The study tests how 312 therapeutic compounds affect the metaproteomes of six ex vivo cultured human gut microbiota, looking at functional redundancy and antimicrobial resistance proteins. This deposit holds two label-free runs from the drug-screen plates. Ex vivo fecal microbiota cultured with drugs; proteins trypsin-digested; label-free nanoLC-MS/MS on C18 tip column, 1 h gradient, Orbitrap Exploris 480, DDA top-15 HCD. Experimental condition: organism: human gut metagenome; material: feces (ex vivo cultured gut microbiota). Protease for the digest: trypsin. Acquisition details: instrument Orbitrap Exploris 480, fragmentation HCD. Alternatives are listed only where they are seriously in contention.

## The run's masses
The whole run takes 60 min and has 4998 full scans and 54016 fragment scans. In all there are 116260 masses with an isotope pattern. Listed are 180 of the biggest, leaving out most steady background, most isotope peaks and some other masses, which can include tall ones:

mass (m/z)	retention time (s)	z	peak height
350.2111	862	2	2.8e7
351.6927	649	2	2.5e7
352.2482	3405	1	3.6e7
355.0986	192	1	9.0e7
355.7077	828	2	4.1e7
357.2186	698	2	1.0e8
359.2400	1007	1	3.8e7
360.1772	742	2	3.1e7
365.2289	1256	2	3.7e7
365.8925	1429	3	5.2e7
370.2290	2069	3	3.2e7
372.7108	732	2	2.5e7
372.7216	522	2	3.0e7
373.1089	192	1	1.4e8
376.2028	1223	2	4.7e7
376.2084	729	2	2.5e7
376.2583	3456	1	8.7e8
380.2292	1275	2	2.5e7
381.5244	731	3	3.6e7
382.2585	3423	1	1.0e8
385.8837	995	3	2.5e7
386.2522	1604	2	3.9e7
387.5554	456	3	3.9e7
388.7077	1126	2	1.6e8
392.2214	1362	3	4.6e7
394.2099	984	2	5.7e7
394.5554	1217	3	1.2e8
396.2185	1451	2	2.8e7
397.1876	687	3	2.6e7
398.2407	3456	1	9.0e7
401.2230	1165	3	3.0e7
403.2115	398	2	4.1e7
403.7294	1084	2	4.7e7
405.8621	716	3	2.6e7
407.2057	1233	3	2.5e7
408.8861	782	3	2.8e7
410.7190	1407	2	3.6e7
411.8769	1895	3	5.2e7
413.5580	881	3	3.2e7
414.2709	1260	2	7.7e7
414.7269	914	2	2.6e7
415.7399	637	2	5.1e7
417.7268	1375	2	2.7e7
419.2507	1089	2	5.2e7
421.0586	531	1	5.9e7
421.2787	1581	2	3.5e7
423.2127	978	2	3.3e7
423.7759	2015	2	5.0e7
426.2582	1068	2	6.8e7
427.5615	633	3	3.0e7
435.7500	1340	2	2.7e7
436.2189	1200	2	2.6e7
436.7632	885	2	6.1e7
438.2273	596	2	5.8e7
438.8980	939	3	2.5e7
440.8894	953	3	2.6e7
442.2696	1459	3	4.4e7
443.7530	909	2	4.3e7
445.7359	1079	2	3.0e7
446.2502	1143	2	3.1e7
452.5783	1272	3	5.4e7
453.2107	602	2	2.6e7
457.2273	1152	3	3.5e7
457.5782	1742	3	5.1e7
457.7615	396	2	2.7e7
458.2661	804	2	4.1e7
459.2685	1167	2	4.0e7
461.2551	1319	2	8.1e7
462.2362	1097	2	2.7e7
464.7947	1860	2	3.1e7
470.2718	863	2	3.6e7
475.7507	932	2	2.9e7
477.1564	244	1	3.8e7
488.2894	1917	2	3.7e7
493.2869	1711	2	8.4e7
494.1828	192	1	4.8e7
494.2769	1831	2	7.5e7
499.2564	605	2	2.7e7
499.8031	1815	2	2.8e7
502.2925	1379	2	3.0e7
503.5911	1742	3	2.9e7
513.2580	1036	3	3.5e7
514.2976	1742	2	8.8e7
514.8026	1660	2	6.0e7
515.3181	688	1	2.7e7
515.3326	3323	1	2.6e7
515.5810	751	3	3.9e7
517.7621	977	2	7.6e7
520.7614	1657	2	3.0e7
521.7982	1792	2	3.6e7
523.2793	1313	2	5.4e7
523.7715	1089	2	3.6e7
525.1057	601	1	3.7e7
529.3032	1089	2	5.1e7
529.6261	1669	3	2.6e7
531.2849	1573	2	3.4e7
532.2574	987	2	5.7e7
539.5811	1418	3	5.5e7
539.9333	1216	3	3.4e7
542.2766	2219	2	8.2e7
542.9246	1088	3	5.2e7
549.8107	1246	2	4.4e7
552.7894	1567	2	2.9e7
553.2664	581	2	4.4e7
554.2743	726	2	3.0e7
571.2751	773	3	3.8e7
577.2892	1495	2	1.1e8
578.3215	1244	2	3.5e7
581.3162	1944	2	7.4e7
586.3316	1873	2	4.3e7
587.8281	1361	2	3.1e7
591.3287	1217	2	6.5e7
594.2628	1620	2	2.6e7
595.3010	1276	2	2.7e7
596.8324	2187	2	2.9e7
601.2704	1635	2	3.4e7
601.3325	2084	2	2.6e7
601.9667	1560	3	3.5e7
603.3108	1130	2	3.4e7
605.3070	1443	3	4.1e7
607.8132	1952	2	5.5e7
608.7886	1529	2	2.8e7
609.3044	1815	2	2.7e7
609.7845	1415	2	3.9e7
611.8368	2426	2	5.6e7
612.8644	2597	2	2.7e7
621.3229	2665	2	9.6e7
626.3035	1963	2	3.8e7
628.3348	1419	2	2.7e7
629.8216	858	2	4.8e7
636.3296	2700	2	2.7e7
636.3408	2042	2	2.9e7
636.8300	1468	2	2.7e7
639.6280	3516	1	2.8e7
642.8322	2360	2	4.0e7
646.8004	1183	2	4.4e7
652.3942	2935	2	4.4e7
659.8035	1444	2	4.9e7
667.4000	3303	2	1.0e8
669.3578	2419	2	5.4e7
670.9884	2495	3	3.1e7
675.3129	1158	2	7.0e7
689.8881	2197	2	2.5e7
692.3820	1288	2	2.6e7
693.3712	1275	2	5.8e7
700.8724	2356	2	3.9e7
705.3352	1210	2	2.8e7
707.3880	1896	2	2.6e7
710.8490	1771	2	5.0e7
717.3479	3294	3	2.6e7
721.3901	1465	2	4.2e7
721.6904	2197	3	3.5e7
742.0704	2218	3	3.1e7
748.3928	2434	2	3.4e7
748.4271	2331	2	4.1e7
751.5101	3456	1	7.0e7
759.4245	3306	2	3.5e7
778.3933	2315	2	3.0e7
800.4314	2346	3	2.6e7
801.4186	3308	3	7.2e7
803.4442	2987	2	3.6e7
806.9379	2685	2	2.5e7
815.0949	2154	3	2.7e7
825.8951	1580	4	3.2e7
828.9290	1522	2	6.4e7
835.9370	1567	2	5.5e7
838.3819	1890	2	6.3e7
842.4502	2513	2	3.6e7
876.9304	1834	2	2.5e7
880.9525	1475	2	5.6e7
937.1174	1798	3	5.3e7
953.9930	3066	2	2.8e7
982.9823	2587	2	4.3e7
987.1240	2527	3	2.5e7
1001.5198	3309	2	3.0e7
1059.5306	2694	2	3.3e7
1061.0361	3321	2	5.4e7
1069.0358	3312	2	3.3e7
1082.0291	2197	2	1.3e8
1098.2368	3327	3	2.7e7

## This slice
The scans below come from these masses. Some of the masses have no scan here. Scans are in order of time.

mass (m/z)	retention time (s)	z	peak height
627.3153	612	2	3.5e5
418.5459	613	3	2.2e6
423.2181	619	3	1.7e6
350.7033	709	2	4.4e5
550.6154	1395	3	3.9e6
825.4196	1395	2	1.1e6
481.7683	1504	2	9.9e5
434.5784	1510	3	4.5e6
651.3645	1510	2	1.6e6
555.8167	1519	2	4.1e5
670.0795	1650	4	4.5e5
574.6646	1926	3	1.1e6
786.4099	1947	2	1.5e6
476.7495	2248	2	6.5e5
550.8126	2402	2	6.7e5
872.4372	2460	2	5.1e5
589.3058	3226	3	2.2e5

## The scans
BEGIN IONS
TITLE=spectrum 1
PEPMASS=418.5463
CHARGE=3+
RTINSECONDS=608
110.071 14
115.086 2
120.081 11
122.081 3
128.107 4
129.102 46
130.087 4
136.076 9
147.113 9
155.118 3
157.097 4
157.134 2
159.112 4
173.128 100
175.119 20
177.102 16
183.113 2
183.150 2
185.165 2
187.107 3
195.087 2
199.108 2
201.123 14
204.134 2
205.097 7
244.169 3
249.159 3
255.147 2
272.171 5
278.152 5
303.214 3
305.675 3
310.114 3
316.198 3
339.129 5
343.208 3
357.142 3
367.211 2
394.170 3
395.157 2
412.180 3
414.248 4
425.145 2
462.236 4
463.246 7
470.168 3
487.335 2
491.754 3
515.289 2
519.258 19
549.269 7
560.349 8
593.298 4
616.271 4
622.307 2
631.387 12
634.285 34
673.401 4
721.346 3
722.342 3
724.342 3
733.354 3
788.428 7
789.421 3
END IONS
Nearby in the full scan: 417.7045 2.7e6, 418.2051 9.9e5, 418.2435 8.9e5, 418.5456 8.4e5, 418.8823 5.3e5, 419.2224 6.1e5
Ranking: {"GVDGHDADAIKR": 0.99}
Marked peaks:
mz,ion
175.119,y1
303.214,y2
487.335,y4
244.169,y4^2
673.401,y6
788.428,y7
463.246,y8^2
491.754,y9^2
549.269,y10^2
157.097,b2
129.102,a2
310.114,int(DGH)
110.071,H immonium
Probably co-isolated: TVDGPSMK (2+, m/z 417.70): y1 147.113, b2 201.123, y2 278.152, y4 462.236, y5 519.258, y6 634.285, y7 733.354

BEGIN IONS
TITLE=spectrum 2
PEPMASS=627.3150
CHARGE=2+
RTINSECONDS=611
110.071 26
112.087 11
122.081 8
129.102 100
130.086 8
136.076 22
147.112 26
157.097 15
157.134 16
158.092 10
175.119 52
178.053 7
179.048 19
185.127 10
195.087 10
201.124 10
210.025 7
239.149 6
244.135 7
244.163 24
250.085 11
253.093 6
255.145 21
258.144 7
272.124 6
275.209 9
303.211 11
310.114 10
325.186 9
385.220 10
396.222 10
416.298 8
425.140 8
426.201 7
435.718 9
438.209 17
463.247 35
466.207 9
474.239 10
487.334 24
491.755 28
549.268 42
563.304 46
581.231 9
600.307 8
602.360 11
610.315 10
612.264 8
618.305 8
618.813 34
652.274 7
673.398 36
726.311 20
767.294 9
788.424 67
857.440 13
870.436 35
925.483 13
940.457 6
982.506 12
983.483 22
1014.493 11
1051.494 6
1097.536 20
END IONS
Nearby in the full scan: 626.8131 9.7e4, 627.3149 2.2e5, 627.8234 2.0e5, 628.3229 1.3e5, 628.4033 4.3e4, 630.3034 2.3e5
The same neutral mass as scan 1, at another charge and at about the same time. Shared peaks include scan 1's y1, y2, y4, y6, y7, y8^2, y9^2 and y10^2.
Ranking: {"GVDGHDADAIKR": 0.99}
Marked peaks:
mz,ion
175.119,y1
303.211,y2
416.298,y3
487.334,y4
602.360,y5
673.398,y6
788.424,y7
925.483,y8
463.247,y8^2
982.506,y9
491.755,y9^2
1097.536,y10
549.268,y10^2
157.097,b2
272.124,b3
466.207,b5
581.231,b6
652.274,b7
767.294,b8
158.092,y1-17
129.102,a2
438.209,a5
618.305,parent-18^2
157.134,int(AI-28)
185.127,int(AI)
195.087,int(GH)
253.093,int(HD)
310.114,int(DGH)
425.140,int(DGHD)
110.071,H immonium
112.087,R-17 immonium

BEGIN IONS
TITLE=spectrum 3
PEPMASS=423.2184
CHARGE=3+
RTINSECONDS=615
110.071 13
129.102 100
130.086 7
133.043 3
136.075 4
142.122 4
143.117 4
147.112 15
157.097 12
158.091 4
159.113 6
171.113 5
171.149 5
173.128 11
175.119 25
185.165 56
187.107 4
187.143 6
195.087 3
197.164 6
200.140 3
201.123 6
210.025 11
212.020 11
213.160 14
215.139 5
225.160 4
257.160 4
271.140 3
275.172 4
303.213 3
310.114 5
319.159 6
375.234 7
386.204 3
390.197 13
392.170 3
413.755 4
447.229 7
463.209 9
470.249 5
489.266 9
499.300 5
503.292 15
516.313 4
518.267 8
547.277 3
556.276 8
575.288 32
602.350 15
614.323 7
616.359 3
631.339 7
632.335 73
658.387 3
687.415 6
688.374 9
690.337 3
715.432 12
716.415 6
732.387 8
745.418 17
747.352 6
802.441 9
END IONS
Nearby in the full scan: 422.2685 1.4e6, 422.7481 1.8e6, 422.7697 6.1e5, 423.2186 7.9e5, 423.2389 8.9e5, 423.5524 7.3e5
Ranking: no reliable match

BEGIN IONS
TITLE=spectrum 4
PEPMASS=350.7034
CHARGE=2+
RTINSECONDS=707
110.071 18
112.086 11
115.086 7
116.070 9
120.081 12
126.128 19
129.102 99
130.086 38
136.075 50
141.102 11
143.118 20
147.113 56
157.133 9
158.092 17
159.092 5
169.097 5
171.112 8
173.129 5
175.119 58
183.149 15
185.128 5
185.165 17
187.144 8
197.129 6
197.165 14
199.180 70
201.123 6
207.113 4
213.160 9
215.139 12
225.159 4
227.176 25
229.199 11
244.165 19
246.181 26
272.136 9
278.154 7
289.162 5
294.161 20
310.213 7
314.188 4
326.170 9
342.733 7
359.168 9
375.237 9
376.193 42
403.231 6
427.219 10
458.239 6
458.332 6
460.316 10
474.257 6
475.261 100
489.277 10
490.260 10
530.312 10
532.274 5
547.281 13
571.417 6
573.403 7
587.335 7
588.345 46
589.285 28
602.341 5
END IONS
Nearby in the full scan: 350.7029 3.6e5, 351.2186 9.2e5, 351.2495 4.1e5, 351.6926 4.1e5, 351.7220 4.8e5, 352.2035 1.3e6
Ranking: unknown

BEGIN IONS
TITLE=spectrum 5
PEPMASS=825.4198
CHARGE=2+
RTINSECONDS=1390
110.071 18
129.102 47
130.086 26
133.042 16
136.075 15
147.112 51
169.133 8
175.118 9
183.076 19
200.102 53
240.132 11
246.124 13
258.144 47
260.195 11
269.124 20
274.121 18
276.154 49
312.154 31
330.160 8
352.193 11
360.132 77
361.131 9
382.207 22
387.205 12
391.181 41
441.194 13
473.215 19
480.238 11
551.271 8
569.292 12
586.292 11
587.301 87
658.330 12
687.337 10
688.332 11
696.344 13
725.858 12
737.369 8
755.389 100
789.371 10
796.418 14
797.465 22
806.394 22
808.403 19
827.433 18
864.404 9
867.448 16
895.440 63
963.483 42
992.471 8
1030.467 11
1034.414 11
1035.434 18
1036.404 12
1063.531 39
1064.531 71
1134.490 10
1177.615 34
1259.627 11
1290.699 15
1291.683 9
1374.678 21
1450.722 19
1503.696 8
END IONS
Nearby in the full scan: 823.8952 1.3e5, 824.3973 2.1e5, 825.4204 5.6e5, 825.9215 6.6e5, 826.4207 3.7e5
Ranking: {"AQC[Carbamidomethyl]LLTHAPAPVDEK": 0.99}
Marked peaks:
mz,ion
147.112,y1
276.154,y2
391.181,y3
587.301,y5
658.330,y6
755.389,y7
963.483,y9
1064.531,y10
1177.615,y11
1290.699,y12
1450.722,y13
200.102,b2
360.132,b3
473.215,b4
586.292,b5
895.440,b8
1063.531,b10
1374.678,b13
129.102,y1-18
130.086,y1-17
258.144,y2-18
569.292,y5-18
183.076,b2-17
806.394,b7-18
867.448,a8
240.132,int(APA)
246.124,int(C[Carbamidomethyl]L-28)
274.121,int(C[Carbamidomethyl]L)
312.154,int(PVD)
352.193,int(LTH)
387.205,int(C[Carbamidomethyl]LL)
441.194,int(PVDE)
110.071,H immonium
133.042,C(cam) immonium

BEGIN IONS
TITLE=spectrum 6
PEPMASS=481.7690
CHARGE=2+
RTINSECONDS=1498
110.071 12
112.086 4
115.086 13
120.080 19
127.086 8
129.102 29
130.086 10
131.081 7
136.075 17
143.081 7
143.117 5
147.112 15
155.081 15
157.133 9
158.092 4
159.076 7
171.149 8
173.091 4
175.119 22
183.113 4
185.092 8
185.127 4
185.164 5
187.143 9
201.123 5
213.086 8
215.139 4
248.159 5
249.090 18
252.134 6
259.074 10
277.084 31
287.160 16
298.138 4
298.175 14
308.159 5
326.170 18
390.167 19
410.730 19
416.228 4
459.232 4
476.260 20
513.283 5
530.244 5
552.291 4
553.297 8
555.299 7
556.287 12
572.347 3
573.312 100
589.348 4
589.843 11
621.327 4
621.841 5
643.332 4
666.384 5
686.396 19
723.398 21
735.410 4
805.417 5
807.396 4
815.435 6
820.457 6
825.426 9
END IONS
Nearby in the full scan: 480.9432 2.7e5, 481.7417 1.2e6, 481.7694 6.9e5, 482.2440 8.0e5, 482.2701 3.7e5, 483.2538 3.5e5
Ranking: {"AAPGLTGFTK": 0.95}
Marked peaks:
mz,ion
147.112,y1
248.159,y2
553.297,y5
666.384,y6
723.398,y7
820.457,y8
410.730,y8^2
143.081,b2
129.102,y1-18
130.086,y1-17
115.086,a2
120.080,F immonium

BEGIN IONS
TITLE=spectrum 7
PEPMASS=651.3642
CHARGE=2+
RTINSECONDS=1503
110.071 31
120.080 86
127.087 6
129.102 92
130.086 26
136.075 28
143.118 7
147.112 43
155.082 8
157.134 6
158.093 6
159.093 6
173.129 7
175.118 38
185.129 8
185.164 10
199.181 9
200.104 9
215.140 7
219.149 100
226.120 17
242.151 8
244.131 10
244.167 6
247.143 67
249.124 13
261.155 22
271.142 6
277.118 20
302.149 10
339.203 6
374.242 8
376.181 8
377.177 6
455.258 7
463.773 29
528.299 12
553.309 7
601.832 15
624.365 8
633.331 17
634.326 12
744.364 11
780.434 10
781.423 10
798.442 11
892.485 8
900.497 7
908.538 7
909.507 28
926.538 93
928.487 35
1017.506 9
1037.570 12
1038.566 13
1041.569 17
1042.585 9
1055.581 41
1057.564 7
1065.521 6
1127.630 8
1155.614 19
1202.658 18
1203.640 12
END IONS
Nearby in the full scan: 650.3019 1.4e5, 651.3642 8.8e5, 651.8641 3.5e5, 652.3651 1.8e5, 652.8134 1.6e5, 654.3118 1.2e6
Ranking: {"VFEPVRAELNK": 0.99}
Marked peaks:
mz,ion
147.112,y1
261.155,y2
374.242,y3
926.538,y8
463.773,y8^2
1055.581,y9
528.299,y9^2
1202.658,y10
601.832,y10^2
247.143,b2
928.487,b8
1041.569,b9
1155.614,b10
129.102,y1-18
130.086,y1-17
244.131,y2-17
909.507,y8-17
455.258,y8-17^2
1037.570,y9-18
219.149,a2
900.497,a8
249.124,int(FE-28)
277.118,int(FE)
553.309,int(PVRAE)
120.080,F immonium
1038.566,y9-18 M+1

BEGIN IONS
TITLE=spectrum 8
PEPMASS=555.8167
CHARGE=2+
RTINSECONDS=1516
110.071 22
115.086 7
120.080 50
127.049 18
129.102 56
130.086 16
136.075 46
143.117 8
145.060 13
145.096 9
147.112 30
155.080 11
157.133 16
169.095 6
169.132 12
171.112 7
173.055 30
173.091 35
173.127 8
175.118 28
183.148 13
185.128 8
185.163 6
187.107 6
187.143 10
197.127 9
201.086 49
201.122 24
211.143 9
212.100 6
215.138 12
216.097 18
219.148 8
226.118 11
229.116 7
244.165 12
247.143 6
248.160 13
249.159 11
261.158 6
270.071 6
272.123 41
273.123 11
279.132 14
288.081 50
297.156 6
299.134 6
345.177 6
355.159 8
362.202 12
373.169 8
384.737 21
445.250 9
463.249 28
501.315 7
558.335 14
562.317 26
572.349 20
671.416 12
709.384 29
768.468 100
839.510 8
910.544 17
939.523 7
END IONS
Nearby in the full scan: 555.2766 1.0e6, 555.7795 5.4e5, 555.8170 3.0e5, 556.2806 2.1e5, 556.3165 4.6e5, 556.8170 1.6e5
Ranking: {"AEAAPLLQAAR": 0.99}
Marked peaks:
mz,ion
175.118,y1
445.250,y4
558.335,y5
671.416,y6
768.468,y7
384.737,y7^2
839.510,y8
910.544,y9
201.086,b2
272.123,b3
173.091,a2

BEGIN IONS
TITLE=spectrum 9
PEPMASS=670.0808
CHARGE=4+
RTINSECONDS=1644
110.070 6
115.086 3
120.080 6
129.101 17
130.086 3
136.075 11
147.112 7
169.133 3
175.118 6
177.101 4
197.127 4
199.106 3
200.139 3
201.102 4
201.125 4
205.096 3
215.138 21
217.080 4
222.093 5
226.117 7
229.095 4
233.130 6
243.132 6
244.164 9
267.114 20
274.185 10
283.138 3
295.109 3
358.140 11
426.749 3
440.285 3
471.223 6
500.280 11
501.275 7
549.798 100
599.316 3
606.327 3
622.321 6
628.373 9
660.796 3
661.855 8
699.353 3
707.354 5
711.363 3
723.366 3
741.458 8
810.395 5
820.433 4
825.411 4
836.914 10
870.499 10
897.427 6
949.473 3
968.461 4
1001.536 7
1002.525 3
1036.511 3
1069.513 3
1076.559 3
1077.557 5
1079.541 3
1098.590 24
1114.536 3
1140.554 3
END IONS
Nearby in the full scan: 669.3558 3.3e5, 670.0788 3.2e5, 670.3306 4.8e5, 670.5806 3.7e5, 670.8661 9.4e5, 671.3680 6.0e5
Ranking: {"MYPQGVETVPGHGLAATASSTDTMKK": 0.90}
Marked peaks:
mz,ion
147.112,y1
622.321,y5
723.366,y6
810.395,y7
897.427,y8
968.461,y9
1069.513,y10
1140.554,y11
836.914,y17^2
1079.541,y22^2
295.109,b2
129.101,y1-18
130.086,y1-17
267.114,a2
110.070,H immonium
136.075,Y immonium

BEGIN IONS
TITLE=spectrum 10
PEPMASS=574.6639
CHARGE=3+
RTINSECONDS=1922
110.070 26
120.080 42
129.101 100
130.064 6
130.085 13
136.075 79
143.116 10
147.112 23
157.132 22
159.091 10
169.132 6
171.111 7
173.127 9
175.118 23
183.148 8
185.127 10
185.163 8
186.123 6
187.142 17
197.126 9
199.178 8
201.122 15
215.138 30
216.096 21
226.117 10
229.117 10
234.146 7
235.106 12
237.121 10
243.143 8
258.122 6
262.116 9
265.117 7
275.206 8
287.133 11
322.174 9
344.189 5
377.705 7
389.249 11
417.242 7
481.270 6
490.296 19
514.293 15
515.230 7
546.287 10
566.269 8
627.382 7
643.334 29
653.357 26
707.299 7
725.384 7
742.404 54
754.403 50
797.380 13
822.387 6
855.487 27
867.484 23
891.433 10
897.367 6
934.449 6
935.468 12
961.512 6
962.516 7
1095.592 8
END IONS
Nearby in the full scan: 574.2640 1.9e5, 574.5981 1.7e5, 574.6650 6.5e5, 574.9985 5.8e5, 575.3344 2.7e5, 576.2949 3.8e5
Ranking: {"KVSQALDILTYTNKK": 0.99}
Marked peaks:
mz,ion
147.112,y1
275.206,y2
389.249,y3
490.296,y4
653.357,y5
754.403,y6
377.705,y6^2
867.484,y7
1095.592,y9
514.293,b5
627.382,b6
742.404,b7
855.487,b8
129.101,y1-18
130.085,y1-17
725.384,b7-17
287.133,int(SQA)
344.189,int(TNK)
136.075,Y immonium

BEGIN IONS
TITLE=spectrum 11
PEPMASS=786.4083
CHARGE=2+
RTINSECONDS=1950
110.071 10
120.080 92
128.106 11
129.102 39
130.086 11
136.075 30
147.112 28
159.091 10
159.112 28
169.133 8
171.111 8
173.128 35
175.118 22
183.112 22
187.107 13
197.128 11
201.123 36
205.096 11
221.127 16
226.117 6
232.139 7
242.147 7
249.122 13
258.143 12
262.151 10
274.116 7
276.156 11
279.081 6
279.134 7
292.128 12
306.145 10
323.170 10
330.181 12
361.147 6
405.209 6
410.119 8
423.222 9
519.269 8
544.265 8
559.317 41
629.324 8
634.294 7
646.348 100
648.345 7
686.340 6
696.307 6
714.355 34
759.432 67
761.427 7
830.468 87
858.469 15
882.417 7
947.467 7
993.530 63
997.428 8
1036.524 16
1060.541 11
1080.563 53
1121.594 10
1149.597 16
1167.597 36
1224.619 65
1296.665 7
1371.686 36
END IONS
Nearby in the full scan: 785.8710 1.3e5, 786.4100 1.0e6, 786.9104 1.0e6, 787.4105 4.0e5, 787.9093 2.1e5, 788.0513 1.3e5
Ranking: {"VTFGSSYAISPTVSR": 0.99}
Marked peaks:
mz,ion
175.118,y1
262.151,y2
559.317,y5
646.348,y6
759.432,y7
830.468,y8
993.530,y9
1080.563,y10
1167.597,y11
1224.619,y12
1371.686,y13
686.340,y13^2
201.123,b2
405.209,b4
629.324,y6-17
183.112,b2-18
330.181,b3-18
173.128,a2
159.112,int(VS-28)
187.107,int(VS)
205.096,int(FG)
221.127,int(TF-28)
249.122,int(TF)
274.116,int(FGS-18)
292.128,int(FGS)
306.145,int(TFG)
120.080,F immonium
136.075,Y immonium
Probably co-isolated: RVPETMPPQLFEK (2+, m/z 786.42): y1 147.112, y2 276.156, y3 423.222, b6 714.355, y7 858.469, b9 1036.524, b10 1149.597, b11 1296.665

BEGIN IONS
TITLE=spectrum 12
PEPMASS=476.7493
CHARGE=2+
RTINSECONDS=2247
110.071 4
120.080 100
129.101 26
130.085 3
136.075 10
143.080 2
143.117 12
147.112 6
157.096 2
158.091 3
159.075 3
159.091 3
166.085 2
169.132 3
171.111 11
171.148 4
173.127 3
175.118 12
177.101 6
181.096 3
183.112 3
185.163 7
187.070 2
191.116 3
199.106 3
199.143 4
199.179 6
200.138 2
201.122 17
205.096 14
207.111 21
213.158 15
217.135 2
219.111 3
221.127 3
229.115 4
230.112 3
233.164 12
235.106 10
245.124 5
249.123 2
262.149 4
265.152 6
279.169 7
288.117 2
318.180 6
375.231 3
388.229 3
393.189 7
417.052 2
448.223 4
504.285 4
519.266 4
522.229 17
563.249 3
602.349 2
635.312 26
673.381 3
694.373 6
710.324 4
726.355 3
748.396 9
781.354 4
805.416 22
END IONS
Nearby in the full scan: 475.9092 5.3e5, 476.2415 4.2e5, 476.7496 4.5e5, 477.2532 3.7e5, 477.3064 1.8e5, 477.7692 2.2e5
Ranking: none found

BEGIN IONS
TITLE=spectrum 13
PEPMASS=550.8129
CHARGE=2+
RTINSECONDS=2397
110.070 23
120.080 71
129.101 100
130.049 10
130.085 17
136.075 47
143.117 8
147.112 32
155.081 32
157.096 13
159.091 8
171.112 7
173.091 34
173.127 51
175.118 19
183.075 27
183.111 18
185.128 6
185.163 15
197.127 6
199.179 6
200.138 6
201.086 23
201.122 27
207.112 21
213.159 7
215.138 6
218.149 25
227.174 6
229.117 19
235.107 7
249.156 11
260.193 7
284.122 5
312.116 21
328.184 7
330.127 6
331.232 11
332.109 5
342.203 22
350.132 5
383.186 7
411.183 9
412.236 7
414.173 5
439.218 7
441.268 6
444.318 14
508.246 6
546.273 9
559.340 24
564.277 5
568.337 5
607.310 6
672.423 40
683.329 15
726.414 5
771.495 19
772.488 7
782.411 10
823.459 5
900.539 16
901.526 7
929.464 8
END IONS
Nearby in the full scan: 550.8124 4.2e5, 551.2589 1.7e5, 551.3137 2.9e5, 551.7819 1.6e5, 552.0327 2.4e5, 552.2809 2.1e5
Ranking: {"EAEVLDLIAK": 0.99}
Marked peaks:
mz,ion
147.112,y1
218.149,y2
331.232,y3
444.318,y4
559.340,y5
672.423,y6
771.495,y7
900.539,y8
201.086,b2
330.127,b3
129.101,y1-18
130.085,y1-17
200.138,y2-18
201.122,y2-17
183.075,b2-18
312.116,b3-18
411.183,b4-18
173.091,a2
328.184,int(VLD)
342.203,int(EVL)
441.268,int(VLDL)

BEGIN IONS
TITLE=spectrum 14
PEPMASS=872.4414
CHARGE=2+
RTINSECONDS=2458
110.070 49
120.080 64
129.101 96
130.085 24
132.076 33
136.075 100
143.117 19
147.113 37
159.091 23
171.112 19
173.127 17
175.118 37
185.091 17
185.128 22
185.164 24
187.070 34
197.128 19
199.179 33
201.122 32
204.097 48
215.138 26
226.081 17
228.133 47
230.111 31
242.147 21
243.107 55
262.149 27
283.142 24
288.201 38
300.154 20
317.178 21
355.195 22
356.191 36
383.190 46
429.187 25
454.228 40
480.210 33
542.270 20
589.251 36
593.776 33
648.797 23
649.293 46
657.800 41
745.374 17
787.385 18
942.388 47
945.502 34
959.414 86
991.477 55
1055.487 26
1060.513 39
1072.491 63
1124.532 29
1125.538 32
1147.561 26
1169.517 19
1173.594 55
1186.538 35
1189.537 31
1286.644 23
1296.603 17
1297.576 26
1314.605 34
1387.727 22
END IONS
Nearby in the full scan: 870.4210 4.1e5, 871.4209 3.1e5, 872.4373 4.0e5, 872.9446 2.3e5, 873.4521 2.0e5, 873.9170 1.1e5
Ranking: {"QYHLSSNEINQIINA": 0.99}
Marked peaks:
mz,ion
204.097,y2
317.178,y3
429.187,b3
542.270,b4
959.414,b8
480.210,b8^2
1072.491,b9
1186.538,b10
593.776,b10^2
1314.605,b11
657.800,b11^2
187.070,y2-17
300.154,y3-17
942.388,b8-17
1055.487,b9-17
1169.517,b10-17
1296.603,b11-18
1297.576,b11-17
648.797,b11-18^2
649.293,b11-17^2
356.191,int(INQ)
110.070,H immonium
136.075,Y immonium
Probably co-isolated: YFTDAGVGFVVPDDSR (2+, m/z 872.91): y1 175.118, y2 262.149, y5 589.251, y7 787.385, y9 991.477, y11 1147.561

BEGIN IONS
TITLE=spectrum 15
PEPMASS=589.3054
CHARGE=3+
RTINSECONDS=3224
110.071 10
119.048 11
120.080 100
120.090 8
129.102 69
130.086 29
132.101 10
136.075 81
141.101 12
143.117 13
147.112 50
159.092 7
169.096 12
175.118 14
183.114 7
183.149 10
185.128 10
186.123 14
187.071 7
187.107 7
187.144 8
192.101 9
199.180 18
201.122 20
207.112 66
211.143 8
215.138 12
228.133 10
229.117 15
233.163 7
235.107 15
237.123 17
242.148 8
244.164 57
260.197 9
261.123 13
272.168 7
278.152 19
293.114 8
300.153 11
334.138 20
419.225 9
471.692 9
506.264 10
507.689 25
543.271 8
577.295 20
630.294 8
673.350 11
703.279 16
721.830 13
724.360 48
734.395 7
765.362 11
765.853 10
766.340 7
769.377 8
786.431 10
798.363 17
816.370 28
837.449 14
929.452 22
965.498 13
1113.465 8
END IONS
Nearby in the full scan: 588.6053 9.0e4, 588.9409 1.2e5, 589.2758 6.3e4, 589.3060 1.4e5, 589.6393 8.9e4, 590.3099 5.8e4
Ranking: {"EGIKDSADLLFADIMK": 0.99}
Marked peaks:
mz,ion
147.112,y1
278.152,y2
506.264,y4
577.295,y5
724.360,y6
837.449,y7
419.225,y7^2
187.071,b2
300.153,b3
543.271,b5
630.294,b6
816.370,b8
929.452,b9
129.102,y1-18
130.086,y1-17
261.123,y2-17
798.363,b8-18
334.138,int(FAD)
120.080,F immonium

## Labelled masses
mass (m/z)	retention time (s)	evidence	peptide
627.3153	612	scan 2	GVDGHDADAIKR
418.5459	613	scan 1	GVDGHDADAIKR
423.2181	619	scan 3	unlabelled
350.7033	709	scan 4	unlabelled
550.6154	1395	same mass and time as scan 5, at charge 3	AQC[Carbamidomethyl]LLTHAPAPVDEK
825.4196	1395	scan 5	AQC[Carbamidomethyl]LLTHAPAPVDEK
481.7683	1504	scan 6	AAPGLTGFTK
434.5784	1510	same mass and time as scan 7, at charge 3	VFEPVRAELNK
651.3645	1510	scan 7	VFEPVRAELNK
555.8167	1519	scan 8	AEAAPLLQAAR
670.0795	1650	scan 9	MYPQGVETVPGHGLAATASSTDTMKK
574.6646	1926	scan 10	KVSQALDILTYTNKK
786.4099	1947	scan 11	VTFGSSYAISPTVSR
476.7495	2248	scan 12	unlabelled
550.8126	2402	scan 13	EAEVLDLIAK
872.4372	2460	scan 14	QYHLSSNEINQIINA
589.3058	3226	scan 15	EGIKDSADLLFADIMK